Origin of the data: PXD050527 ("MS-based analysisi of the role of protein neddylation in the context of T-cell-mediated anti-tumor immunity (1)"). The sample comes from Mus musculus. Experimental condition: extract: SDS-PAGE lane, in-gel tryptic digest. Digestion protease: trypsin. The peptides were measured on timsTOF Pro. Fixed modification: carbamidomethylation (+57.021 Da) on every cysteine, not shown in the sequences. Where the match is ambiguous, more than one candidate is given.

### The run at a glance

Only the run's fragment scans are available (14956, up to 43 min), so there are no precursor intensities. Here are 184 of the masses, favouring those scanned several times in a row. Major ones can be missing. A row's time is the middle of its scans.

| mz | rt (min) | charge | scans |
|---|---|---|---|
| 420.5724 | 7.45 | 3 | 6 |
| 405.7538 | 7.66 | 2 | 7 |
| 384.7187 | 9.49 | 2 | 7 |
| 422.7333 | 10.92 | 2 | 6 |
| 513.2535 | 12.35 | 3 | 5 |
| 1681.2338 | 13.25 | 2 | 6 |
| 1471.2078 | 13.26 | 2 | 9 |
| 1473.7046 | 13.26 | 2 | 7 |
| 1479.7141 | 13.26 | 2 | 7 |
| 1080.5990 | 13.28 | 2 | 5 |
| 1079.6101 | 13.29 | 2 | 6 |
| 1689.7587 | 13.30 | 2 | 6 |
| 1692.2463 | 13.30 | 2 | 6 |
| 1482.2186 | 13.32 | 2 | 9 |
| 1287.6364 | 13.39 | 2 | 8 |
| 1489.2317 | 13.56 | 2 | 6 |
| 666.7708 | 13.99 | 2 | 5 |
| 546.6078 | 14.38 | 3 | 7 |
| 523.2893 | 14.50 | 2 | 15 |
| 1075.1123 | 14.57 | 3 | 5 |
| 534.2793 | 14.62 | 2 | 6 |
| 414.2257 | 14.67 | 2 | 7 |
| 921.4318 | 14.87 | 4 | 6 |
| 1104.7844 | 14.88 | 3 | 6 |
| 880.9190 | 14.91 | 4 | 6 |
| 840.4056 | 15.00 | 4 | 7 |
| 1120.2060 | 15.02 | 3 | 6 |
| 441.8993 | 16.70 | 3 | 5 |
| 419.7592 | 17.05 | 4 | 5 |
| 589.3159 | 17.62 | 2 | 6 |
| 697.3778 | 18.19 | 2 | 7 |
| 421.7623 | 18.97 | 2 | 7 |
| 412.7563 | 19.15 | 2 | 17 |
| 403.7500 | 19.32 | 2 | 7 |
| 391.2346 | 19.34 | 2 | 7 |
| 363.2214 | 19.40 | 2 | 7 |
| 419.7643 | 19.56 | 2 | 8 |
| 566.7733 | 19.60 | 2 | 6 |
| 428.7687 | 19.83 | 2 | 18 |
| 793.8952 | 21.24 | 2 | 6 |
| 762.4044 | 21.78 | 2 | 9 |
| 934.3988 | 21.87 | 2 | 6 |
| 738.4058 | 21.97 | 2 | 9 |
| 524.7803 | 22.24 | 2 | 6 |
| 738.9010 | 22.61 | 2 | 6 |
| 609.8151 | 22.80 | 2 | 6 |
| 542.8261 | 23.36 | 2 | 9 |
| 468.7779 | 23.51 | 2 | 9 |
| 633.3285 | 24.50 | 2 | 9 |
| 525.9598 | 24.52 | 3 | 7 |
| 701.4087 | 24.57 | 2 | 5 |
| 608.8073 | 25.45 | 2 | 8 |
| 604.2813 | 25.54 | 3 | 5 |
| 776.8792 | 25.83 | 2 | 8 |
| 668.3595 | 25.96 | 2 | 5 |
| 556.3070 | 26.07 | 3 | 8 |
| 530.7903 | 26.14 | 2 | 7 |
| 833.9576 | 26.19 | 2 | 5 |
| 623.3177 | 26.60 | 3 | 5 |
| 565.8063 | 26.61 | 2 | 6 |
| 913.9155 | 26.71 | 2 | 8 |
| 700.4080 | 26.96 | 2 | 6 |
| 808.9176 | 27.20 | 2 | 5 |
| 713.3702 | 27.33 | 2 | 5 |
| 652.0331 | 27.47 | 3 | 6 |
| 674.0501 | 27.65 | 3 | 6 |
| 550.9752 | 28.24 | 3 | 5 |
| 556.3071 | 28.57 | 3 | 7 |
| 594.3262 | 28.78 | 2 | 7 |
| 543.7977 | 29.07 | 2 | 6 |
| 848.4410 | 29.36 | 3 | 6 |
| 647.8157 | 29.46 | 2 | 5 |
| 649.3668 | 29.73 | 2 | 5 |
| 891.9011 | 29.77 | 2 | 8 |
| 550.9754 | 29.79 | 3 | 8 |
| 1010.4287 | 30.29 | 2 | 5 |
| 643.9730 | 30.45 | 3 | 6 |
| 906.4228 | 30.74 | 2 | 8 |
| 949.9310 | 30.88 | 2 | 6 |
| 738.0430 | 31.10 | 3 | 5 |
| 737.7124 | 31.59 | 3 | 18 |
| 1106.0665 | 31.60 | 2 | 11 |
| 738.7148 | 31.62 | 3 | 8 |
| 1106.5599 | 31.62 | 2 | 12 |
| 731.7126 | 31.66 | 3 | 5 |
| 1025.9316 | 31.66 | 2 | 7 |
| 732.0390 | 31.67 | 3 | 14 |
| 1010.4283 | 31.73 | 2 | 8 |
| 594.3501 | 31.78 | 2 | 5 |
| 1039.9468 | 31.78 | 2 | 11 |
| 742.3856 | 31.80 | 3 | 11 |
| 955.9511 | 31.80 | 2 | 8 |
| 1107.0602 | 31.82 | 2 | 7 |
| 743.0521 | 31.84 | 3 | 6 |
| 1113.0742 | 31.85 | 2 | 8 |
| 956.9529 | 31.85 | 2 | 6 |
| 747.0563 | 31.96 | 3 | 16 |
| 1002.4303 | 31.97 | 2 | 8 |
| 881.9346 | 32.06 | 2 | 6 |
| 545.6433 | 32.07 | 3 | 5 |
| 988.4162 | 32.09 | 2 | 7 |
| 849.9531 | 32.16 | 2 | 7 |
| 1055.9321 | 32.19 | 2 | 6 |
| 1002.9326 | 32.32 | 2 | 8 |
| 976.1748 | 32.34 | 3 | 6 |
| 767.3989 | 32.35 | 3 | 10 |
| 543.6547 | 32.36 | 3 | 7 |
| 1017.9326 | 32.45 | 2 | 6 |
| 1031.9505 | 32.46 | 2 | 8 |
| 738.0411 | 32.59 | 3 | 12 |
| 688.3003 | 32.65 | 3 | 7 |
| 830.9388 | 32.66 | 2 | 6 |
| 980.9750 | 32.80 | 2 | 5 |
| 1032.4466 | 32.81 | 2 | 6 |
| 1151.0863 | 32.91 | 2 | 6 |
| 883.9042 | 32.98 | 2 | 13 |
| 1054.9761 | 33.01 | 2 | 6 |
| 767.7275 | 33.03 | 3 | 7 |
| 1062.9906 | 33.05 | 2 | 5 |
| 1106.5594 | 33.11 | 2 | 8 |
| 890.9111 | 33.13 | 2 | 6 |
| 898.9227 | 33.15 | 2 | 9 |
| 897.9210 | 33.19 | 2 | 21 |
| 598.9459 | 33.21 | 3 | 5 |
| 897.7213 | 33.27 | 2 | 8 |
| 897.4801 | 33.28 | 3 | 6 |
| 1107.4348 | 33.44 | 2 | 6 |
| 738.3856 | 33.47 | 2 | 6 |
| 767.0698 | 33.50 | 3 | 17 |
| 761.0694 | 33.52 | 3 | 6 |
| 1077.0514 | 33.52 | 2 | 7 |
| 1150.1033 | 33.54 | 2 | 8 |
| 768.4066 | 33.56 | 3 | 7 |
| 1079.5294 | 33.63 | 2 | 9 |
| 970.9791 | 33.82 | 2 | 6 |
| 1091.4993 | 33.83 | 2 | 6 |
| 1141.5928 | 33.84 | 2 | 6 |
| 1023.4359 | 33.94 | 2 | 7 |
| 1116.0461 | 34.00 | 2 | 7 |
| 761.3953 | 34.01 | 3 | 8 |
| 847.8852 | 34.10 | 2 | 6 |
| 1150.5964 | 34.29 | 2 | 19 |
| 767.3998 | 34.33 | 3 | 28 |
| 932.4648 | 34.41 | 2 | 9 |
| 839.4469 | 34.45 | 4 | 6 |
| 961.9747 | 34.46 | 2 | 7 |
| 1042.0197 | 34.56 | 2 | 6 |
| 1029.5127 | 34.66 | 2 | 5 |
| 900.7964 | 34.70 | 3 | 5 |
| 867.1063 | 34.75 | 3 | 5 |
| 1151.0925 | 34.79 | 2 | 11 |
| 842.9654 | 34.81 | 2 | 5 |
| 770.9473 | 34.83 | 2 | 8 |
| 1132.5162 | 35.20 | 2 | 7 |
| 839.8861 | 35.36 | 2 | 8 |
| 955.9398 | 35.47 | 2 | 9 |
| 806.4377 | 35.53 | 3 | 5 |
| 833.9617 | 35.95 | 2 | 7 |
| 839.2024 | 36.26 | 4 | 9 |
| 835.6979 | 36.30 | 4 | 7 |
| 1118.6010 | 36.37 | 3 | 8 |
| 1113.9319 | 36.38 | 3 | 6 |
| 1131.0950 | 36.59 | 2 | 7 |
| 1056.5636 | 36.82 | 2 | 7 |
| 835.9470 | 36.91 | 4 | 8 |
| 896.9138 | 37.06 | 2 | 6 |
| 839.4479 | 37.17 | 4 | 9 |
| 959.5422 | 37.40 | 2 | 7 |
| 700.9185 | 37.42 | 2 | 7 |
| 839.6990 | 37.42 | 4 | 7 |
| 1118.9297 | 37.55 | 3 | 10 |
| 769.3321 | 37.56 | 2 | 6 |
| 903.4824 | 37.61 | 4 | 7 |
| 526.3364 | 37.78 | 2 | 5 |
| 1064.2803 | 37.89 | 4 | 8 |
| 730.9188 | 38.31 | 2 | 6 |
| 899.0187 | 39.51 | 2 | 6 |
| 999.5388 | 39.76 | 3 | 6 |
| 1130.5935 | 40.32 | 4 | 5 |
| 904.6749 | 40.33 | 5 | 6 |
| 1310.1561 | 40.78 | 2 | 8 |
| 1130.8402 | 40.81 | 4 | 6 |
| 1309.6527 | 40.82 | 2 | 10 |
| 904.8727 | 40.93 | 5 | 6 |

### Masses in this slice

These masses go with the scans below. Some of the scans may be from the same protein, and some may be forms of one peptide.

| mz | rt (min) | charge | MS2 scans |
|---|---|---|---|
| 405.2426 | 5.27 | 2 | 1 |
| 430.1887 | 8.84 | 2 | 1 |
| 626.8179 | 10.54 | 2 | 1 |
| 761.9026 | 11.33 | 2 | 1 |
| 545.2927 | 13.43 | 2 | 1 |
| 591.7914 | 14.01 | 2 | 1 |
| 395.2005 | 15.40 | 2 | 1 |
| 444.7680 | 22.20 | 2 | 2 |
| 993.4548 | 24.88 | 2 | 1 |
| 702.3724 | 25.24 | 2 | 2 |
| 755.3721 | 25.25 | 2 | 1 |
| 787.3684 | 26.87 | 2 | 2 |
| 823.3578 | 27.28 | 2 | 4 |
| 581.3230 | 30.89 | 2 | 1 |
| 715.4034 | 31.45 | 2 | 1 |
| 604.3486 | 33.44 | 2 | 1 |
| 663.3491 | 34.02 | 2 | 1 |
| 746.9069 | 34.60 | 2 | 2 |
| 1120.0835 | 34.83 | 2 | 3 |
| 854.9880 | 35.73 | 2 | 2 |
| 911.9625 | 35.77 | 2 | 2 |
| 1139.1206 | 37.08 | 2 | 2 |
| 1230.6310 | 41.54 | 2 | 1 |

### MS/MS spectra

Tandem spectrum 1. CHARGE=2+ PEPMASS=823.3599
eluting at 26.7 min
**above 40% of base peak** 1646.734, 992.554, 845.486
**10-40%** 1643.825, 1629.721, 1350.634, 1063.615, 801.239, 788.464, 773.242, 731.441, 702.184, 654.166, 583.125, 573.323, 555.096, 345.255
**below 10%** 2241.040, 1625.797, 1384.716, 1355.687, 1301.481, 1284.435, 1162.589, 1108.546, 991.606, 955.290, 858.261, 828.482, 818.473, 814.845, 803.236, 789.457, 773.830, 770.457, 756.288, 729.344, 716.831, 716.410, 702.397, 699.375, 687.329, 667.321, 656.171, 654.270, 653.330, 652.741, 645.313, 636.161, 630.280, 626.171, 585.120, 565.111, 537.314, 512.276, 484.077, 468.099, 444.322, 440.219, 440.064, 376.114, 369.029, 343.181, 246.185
Top hit: no confident match

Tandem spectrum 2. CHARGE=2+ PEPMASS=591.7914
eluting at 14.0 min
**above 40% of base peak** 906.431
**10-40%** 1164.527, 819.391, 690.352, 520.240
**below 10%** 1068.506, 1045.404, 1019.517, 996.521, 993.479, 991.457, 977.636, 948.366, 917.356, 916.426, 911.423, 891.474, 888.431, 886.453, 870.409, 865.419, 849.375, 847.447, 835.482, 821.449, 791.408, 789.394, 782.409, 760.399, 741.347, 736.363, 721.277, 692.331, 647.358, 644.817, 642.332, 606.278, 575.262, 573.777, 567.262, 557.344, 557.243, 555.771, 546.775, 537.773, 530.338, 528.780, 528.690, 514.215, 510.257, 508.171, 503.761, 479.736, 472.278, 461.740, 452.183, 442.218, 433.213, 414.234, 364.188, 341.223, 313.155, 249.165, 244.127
Top hit: YLEQGTQDTK [0.70]
Source protein: Tetratricopeptide repeat protein 21A (Ttc21a, Q8C0S4), if the peptide is right
Marked peaks:
  510.257 y9^2
  575.262 y5-17
  692.331 b6
  906.431 y8
  1019.517 y9

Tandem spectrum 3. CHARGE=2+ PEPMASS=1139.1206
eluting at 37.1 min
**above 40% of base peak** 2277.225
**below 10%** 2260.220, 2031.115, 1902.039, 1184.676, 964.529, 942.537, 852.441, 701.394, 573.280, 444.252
Top hit: FVETNLFLEEIQIKEPAEK [0.90]
Source protein: N-terminal kinase-like protein (Scyl1, Q9EQC5)
Marked peaks:
  444.252 y4
  573.280 b5-18
  701.394 y6
  942.537 y8
  964.529 b8
  1184.676 y10
  1902.039 y16
  2031.115 y17
  2277.225 precursor

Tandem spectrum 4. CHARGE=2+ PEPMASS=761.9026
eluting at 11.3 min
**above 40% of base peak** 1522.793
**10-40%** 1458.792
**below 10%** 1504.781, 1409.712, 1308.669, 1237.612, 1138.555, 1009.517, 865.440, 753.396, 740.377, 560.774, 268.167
Top hit: LTAVEGSM[Oxidation]KENISK [0.90]
Source protein: Enhancer of mRNA-decapping protein 4 (Edc4, Q3UJB9)
Marked peaks:
  268.167 b3-18
  560.774 y10-18^2
  753.396 precursor-17^2
  865.440 y7
  1009.517 y9
  1138.555 y10
  1237.612 y11
  1308.669 y12
  1409.712 y13
  1522.793 precursor

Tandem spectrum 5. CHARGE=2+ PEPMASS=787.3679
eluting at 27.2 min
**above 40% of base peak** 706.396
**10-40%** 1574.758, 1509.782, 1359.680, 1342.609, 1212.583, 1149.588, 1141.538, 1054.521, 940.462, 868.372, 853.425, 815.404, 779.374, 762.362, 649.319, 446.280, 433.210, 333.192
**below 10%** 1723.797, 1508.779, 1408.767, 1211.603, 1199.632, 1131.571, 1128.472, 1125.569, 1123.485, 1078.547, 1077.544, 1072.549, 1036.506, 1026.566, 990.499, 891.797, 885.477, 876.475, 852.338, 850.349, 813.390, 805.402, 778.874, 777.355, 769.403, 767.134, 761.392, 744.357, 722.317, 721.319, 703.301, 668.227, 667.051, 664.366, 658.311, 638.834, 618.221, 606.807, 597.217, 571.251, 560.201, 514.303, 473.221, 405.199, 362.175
Top hit: DVFASNSM[Oxidation]PYIGTR [0.90]
Source protein: Midasin (Mdn1, A2ANY6)
Marked peaks:
  333.192 y3
  362.175 b3
  433.210 b4
  446.280 y4
  703.301 b7-18
  706.396 y6
  721.319 b7
  778.874 precursor-17^2
  850.349 b8-18
  853.425 y7
  868.372 b8
  940.462 y8
  1036.506 y9-18
  1054.521 y9
  1077.544 y10-64
  1078.547 y10-64 iso1
  1128.472 b10
  1141.538 y10
  1212.583 y11
  1342.609 y12-17

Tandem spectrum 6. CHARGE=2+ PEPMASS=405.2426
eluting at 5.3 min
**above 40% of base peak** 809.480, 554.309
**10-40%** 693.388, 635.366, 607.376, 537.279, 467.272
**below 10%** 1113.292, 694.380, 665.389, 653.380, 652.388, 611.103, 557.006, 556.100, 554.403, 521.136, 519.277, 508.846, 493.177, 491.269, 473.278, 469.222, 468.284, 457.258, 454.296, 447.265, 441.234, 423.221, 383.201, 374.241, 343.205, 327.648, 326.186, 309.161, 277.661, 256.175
Top hit: VRPNPAR [0.98]
Source protein: N-terminal kinase-like protein (Scyl1, Q9EQC5)
Marked peaks:
  256.175 b2
  277.661 y5^2
  326.186 y3-17
  343.205 y3
  457.258 y4
  467.272 b4
  537.279 y5-17
  554.309 y5
  635.366 b6
  693.388 y6-17
  809.480 precursor

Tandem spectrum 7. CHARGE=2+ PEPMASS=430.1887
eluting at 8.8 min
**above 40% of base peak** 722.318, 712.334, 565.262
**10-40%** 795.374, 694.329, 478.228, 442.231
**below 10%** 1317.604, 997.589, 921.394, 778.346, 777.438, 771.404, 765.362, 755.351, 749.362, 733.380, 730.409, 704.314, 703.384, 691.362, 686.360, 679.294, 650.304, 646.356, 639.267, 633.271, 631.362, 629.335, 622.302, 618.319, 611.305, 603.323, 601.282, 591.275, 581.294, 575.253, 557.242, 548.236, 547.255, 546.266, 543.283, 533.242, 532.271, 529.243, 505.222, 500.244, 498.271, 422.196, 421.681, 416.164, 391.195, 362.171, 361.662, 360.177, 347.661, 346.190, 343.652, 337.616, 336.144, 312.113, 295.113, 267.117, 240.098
Top hit: M[Oxidation]FSSTDR [0.99]
Source protein: N-terminal kinase-like protein (Scyl1, Q9EQC5)
Marked peaks:
  267.117 a2
  295.113 b2
  347.661 y6-18^2
  391.195 y3
  478.228 y4
  547.255 y5-18
  548.236 y5-17
  565.262 y5
  712.334 y6

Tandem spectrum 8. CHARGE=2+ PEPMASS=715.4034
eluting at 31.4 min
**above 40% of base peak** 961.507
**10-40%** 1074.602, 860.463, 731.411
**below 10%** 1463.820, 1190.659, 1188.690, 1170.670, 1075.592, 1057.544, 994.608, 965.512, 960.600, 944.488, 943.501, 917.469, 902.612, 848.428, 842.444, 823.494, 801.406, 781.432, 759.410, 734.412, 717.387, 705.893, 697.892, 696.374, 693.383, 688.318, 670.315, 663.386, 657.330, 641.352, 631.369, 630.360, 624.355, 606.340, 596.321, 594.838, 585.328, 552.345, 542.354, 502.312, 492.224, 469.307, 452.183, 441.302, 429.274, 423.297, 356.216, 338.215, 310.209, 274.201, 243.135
Top hit: ELLITETQEVVR [0.99]
Source protein: Midasin (Mdn1, A2ANY6)
Marked peaks:
  243.135 b2
  338.215 b3-18
  356.216 b3
  469.307 b4
  552.345 b5-18
  585.328 y10-18^2
  630.360 y5
  731.411 y6
  842.444 y7-18
  860.463 y7
  943.501 y8-18
  944.488 y8-17
  961.507 y8
  1057.544 b9
  1074.602 y9

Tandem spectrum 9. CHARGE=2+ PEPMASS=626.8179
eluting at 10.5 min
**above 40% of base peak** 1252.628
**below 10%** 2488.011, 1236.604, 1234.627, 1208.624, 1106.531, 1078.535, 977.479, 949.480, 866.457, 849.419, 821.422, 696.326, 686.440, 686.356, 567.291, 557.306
Top hit: SLRAEEYQEK [0.99]
Source protein: N-terminal kinase-like protein (Scyl1, Q9EQC5)
Marked peaks:
  557.306 b5
  567.291 y4
  686.356 b6
  696.326 y5
  821.422 a7
  849.419 b7
  949.480 a8
  977.479 b8
  1078.535 a9
  1106.531 b9
  1252.628 precursor

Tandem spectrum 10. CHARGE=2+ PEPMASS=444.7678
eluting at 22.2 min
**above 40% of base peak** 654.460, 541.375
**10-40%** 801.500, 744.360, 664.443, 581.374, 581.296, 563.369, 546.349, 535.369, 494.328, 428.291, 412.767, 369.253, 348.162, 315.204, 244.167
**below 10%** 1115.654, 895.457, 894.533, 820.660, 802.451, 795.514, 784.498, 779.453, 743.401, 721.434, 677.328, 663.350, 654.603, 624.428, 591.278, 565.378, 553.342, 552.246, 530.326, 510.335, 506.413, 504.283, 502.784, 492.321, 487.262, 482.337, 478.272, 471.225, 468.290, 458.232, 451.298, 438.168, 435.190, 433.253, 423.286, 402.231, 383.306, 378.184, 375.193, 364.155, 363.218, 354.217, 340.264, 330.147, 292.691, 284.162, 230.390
Top hit: SM[Oxidation]LLLAPK [0.99]
Source protein: N-terminal kinase-like protein (Scyl1, Q9EQC5)
Marked peaks:
  244.167 y2
  284.162 b3-64
  315.204 y3
  330.147 b3-18
  340.264 LLL internal
  348.162 b3
  412.767 precursor-64^2
  428.291 y4
  510.335 b5-64
  541.375 y5
  581.374 b6-64
  654.460 y6
  801.500 y7

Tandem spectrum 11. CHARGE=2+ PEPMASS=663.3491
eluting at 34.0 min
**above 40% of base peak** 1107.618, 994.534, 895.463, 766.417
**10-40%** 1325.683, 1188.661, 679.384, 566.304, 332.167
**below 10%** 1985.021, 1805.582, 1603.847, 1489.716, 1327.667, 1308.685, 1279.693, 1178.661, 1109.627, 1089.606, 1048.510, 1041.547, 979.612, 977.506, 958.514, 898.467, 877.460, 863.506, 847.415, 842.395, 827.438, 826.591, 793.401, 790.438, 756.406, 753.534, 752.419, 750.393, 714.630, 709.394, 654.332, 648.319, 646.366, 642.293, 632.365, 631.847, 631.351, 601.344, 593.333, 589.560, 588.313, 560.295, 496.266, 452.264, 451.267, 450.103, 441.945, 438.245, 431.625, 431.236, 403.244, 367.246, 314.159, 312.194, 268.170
Top hit: M[Oxidation]ALVESLDYLR [0.99]
Source protein: Midasin (Mdn1, A2ANY6)
Marked peaks:
  268.170 b3-64
  314.159 b3-18
  332.167 b3
  403.244 a4
  431.236 b4
  451.267 y3
  566.304 y4
  631.351 precursor-64^2
  679.384 y5
  766.417 y6
  877.460 y7-18
  895.463 y7
  977.506 y8-17
  994.534 y8
  1089.606 y9-18
  1107.618 y9
  1178.661 y10
  1325.683 precursor

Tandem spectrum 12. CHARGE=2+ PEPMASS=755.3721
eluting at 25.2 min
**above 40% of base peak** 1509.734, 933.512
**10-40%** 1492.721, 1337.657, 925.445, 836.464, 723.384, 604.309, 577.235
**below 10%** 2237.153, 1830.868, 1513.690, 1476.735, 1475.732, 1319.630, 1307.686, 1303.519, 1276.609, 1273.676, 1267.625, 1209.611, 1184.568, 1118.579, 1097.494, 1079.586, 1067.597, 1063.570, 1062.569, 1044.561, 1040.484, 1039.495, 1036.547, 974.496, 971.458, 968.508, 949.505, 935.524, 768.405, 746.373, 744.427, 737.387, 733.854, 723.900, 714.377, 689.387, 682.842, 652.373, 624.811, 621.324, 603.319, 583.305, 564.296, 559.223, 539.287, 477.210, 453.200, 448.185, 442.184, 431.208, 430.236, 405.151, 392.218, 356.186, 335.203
Top hit: ATAGM[Oxidation]EPPSLFGSTK [0.99]
Source protein: Nuclear pore complex protein Nup50 (Nup50, Q9JIH2)
Marked peaks:
  392.218 y4
  405.151 AGM[Oxidation]E internal
  539.287 y5
  559.223 b6-18
  577.235 b6
  624.811 y12-18^2
  652.373 y6
  746.373 precursor-18^2
  836.464 y8
  933.512 y9
  971.458 b10
  1319.630 y13-18
  1337.657 y13
  1509.734 precursor

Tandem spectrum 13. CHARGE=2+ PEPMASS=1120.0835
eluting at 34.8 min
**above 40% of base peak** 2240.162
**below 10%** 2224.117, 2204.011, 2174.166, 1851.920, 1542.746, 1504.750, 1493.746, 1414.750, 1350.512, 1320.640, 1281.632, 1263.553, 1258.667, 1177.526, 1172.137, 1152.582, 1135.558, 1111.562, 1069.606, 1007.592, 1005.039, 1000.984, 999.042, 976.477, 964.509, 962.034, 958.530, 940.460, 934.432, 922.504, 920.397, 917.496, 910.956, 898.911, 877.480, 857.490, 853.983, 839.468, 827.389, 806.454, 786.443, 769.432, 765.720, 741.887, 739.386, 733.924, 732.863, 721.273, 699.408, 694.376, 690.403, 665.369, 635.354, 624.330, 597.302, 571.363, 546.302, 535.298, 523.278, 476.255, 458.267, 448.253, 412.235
Top hit: GLVSTLQSATEQM[Oxidation]AATVSSSVR [0.90]
Source protein: Enhancer of mRNA-decapping protein 4 (Edc4, Q3UJB9)
Marked peaks:
  448.253 y4
  458.267 b5
  535.298 y5
  699.408 b7
  769.432 b8-17
  786.443 b8
  806.454 y8
  839.468 b9-18
  857.490 b9
  877.480 y9
  958.530 b10
  976.477 y19-18^2
  1111.562 precursor-17^2
  1135.558 y11-17
  1152.582 y11
  1281.632 y12
  1504.750 b15

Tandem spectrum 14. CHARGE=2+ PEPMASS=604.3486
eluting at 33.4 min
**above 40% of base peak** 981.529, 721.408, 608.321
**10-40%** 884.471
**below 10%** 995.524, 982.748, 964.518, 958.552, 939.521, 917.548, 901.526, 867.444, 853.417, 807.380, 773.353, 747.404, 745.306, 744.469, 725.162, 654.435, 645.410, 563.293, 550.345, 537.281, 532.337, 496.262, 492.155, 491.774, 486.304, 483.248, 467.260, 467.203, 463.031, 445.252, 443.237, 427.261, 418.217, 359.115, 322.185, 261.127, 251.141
Top hit: IIPYIASQFR [0.99]
Source protein: Midasin (Mdn1, A2ANY6)
Marked peaks:
  261.127 PY internal
  322.185 y2
  445.252 PYIA internal
  537.281 y4
  608.321 y5
  721.408 y6
  867.444 y7-17
  884.471 y7
  981.529 y8

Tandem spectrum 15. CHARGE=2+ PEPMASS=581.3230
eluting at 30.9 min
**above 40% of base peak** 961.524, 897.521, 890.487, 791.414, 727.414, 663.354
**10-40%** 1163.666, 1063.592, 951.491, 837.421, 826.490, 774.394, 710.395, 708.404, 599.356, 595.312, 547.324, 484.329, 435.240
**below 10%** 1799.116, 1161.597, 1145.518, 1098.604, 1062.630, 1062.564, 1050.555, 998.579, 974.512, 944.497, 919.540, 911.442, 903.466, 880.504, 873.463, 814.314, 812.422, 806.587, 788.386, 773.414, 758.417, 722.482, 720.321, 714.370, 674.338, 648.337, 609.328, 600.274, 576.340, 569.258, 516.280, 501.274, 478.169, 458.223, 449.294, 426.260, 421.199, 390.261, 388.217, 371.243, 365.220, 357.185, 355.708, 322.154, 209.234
Top hit: VTAVQDLLM[Oxidation]R [0.99]
Source protein: Midasin (Mdn1, A2ANY6)
Marked peaks:
  322.154 y2
  371.243 y3-64
  435.240 y3
  484.329 y4-64
  599.356 y5-64
  663.354 y5
  727.414 b7
  773.414 y6-18
  774.394 y6-17
  791.414 y6
  873.463 y7-17
  890.487 y7
  897.521 y8-64
  944.497 y8-17
  961.524 y8
  1062.564 y9

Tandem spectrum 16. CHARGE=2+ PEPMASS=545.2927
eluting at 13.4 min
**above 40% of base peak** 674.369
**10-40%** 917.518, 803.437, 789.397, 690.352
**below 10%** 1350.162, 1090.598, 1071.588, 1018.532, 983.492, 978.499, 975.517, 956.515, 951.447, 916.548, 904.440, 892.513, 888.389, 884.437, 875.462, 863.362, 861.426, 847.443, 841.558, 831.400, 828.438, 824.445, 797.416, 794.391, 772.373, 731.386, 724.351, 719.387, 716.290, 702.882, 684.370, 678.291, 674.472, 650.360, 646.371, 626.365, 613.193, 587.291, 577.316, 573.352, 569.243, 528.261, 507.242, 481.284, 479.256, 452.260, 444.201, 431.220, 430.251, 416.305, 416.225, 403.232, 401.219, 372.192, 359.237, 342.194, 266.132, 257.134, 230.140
Top hit: ATKDPFAPSR [0.99]
Source protein: N-terminal kinase-like protein (Scyl1, Q9EQC5)
Marked peaks:
  257.134 b5^2
  416.225 b4
  430.251 y4
  577.316 y5
  674.369 y6
  731.386 b7
  772.373 y7-17
  789.397 y7
  828.438 b8
  1018.532 y9

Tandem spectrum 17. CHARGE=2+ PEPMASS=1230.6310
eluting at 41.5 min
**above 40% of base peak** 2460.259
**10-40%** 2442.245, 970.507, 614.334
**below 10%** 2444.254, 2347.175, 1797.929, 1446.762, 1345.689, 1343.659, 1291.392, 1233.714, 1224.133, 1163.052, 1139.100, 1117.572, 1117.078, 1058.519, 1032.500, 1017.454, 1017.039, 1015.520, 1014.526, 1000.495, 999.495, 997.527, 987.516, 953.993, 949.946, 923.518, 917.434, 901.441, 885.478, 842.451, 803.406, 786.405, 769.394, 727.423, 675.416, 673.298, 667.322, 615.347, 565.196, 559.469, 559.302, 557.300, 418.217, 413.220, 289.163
Top hit: INLSEQTDITDLFGADLPVEGGR [0.99]
Source protein: Midasin (Mdn1, A2ANY6)
Marked peaks:
  289.163 y3
  418.217 y4
  557.300 b5
  559.302 y11^2
  614.334 y6
  727.423 y7
  769.394 b7-17
  786.405 b7
  842.451 y8
  901.441 b8
  970.507 y10
  1014.526 b9
  1117.078 y21^2
  1117.572 y11
  1343.659 b12
  1345.689 y13
  1446.762 y14
  2347.175 y22
  2460.259 precursor

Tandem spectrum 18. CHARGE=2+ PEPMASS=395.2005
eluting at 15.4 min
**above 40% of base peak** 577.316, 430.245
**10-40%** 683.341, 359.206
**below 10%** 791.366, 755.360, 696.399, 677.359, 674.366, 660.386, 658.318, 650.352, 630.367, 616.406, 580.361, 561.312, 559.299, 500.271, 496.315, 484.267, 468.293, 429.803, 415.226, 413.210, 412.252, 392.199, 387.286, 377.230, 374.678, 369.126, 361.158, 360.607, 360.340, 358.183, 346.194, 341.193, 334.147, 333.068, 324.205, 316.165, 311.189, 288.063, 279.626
Relative to scan 16, the neutral mass is about 300.18 Da lighter. The peaks in common include scan 16's y4, y5 and y6.
Top hit: DPFAPSR [0.98]
Source protein: N-terminal kinase-like protein (Scyl1, Q9EQC5)
Marked peaks:
  316.165 PFA internal
  341.193 y3-18
  359.206 y3
  413.210 y4-17
  430.245 y4
  559.299 y5-18
  577.316 y5
  674.366 y6

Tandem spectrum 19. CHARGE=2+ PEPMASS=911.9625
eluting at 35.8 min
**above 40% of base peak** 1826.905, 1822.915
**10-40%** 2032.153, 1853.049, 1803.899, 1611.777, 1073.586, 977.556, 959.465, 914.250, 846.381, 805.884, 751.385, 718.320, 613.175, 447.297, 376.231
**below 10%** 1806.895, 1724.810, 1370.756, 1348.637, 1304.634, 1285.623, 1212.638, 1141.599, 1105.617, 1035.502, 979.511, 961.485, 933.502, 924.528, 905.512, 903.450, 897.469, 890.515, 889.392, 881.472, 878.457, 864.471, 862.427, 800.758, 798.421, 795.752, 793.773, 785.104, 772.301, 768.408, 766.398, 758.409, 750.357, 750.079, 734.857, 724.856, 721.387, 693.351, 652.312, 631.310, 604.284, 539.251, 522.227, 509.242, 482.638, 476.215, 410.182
Top hit: VLYVM[Oxidation]ELLQNQDEGR [0.99]
Source protein: Enhancer of mRNA-decapping protein 4 (Edc4, Q3UJB9)
Marked peaks:
  376.231 b3
  410.182 YVM[Oxidation] internal
  476.215 y4
  604.284 y5
  718.320 y6
  751.385 b6
  805.884 y13^2
  846.381 y7
  862.427 y14^2
  864.471 b7
  903.450 precursor-17^2
  959.465 y8
  977.556 b8
  1105.617 b9
  1348.637 y11
  1822.915 precursor

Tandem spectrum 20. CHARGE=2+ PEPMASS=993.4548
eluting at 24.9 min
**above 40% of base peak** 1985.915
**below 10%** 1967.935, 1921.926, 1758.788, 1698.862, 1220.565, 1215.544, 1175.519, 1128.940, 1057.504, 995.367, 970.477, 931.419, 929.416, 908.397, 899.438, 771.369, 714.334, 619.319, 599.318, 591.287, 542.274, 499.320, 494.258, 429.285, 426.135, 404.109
Top hit: LGGLDYM[Oxidation]YSAQGN[Deamidated]GGGPPSK [0.95]
Source protein: N-terminal kinase-like protein (Scyl1, Q9EQC5)
Marked peaks:
  599.318 y7
  619.319 b6
  714.334 y8
  771.369 y9
  899.438 y10
  908.397 y18^2
  929.416 b8
  970.477 y11
  1057.504 y12
  1215.544 b11
  1220.565 y13
  1758.788 y17
  1985.915 precursor

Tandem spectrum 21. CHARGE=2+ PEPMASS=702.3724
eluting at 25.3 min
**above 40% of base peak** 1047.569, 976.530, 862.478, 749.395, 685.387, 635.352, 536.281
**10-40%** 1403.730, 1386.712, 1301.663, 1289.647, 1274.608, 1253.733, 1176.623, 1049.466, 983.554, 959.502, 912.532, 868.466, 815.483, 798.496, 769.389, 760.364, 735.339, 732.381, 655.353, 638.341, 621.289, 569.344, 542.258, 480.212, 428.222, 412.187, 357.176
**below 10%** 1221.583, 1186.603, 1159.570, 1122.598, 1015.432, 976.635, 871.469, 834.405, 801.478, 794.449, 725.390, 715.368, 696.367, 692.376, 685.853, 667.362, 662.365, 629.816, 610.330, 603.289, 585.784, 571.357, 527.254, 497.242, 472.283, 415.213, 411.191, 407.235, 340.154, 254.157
Top hit: LNEANLNVELM[Oxidation]K [0.99]
Source protein: N-terminal kinase-like protein (Scyl1, Q9EQC5)
Marked peaks:
  340.154 b3-17
  357.176 b3
  407.235 y3
  411.191 b4-17
  428.222 b4
  472.283 y4-64
  536.281 y4
  542.258 b5
  635.352 y5
  655.353 b6
  732.381 y6-17
  749.395 y6
  769.389 b7
  862.478 y7
  868.466 b8
  912.532 y8-64
  959.502 y8-17
  976.530 y8
  1047.569 y9
  1159.570 y10-17
  1176.623 y10
  1403.730 precursor

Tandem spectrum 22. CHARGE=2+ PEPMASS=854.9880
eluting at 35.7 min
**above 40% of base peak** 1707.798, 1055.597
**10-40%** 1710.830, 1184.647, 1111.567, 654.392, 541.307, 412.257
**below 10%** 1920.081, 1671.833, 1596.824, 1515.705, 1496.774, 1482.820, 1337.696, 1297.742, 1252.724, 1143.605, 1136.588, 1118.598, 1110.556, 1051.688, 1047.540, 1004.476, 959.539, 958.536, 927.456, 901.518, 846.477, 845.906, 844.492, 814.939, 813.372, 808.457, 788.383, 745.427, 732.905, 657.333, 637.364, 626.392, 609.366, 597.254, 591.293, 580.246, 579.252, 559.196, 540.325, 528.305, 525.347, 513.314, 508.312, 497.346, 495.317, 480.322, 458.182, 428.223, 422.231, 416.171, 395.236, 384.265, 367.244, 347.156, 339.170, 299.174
Top hit: LNALLEPGGVLTINER [0.99]
Source protein: Midasin (Mdn1, A2ANY6)
Marked peaks:
  299.174 b3
  384.265 a4
  395.236 b4-17
  412.257 b4
  497.346 a5
  508.312 b5-17
  525.347 b5
  528.305 y10^2
  626.392 a6
  637.364 b6-17
  654.392 b6
  732.905 y14-17^2
  745.427 y6
  808.457 b8
  844.492 y7
  846.477 precursor-17^2
  901.518 y8
  958.536 y9
  959.539 y9 iso1
  1055.597 y10
  1184.647 y11
  1297.742 y12

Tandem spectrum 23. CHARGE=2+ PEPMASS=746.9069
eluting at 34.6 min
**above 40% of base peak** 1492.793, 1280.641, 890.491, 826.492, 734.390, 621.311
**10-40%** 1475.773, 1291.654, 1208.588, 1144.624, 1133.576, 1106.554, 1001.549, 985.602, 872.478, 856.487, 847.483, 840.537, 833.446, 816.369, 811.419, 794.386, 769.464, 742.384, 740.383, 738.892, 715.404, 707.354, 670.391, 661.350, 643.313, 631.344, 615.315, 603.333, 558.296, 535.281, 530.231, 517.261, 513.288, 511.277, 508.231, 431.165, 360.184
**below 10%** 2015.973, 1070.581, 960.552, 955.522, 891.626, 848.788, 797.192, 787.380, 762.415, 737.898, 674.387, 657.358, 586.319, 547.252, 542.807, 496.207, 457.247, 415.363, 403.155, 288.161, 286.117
Top hit: LVFNEGVLIDAM[Oxidation]R [0.99]
Source protein: Midasin (Mdn1, A2ANY6)
Marked peaks:
  457.247 b4-17
  508.231 y4
  621.311 y5
  643.313 b6-17
  670.391 y6-64
  734.390 y6
  737.898 precursor-18^2
  742.384 b7-17
  769.464 y7-64
  833.446 y7
  872.478 b8
  890.491 y8
  955.522 y9-64
  1133.576 y10
  1280.641 y11
  1492.793 precursor

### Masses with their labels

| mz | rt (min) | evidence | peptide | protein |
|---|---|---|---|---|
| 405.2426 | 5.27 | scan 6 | VRPNPAR | Scyl1 |
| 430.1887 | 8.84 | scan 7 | M[Oxidation]FSSTDR | Scyl1 |
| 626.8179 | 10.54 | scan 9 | SLRAEEYQEK | Scyl1 |
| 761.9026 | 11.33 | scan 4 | LTAVEGSM[Oxidation]KENISK | Edc4 |
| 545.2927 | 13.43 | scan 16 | ATKDPFAPSR | Scyl1 |
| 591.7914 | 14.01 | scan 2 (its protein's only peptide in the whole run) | YLEQGTQDTK (uncertain) | Ttc21a, if the peptide is right (rests on one peptide) |
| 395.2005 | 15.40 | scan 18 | DPFAPSR | Scyl1 |
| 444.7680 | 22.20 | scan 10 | SM[Oxidation]LLLAPK | Scyl1 |
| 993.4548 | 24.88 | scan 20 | LGGLDYM[Oxidation]YSAQGN[Deamidated]GGGPPSK | Scyl1 |
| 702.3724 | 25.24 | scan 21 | LNEANLNVELM[Oxidation]K | Scyl1 |
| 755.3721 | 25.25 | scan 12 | ATAGM[Oxidation]EPPSLFGSTK | Nup50 |
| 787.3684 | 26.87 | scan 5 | DVFASNSM[Oxidation]PYIGTR | Mdn1 |
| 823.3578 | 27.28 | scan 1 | no label | - |
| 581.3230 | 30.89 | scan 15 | VTAVQDLLM[Oxidation]R | Mdn1 |
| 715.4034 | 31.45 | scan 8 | ELLITETQEVVR | Mdn1 |
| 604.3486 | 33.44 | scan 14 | IIPYIASQFR | Mdn1 |
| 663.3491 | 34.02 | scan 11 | M[Oxidation]ALVESLDYLR | Mdn1 |
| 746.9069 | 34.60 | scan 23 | LVFNEGVLIDAM[Oxidation]R | Mdn1 |
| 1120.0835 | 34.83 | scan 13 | GLVSTLQSATEQM[Oxidation]AATVSSSVR | Edc4 |
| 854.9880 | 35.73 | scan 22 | LNALLEPGGVLTINER | Mdn1 |
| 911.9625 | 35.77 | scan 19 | VLYVM[Oxidation]ELLQNQDEGR | Edc4 |
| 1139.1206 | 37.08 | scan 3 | FVETNLFLEEIQIKEPAEK | Scyl1 |
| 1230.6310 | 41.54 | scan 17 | INLSEQTDITDLFGADLPVEGGR | Mdn1 |

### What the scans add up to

- Scans 3, 6, 7, 9, 10, 16, 18, 20 and 21: 9 peptides of N-terminal kinase-like protein (Scyl1, Q9EQC5). These scans cover residues 157-176, 250-256, 272-290, 340-349, 357-363, 411-430 and 475-484 of its 806 residues.
- Scans 4, 13 and 19: 3 peptides of Enhancer of mRNA-decapping protein 4 (Edc4, Q3UJB9). These scans cover residues 430-444, 1079-1092 and 1181-1202 of its 1406 residues.
- Scans 5, 8, 11, 14, 15, 17, 22 and 23: 8 peptides of Midasin (Mdn1, A2ANY6). These scans cover residues 1127-1139, 1169-1180, 1772-1794, 1991-2004, 2250-2265, 3332-3341, 4447-4457 and 5351-5360 of its 5589 residues.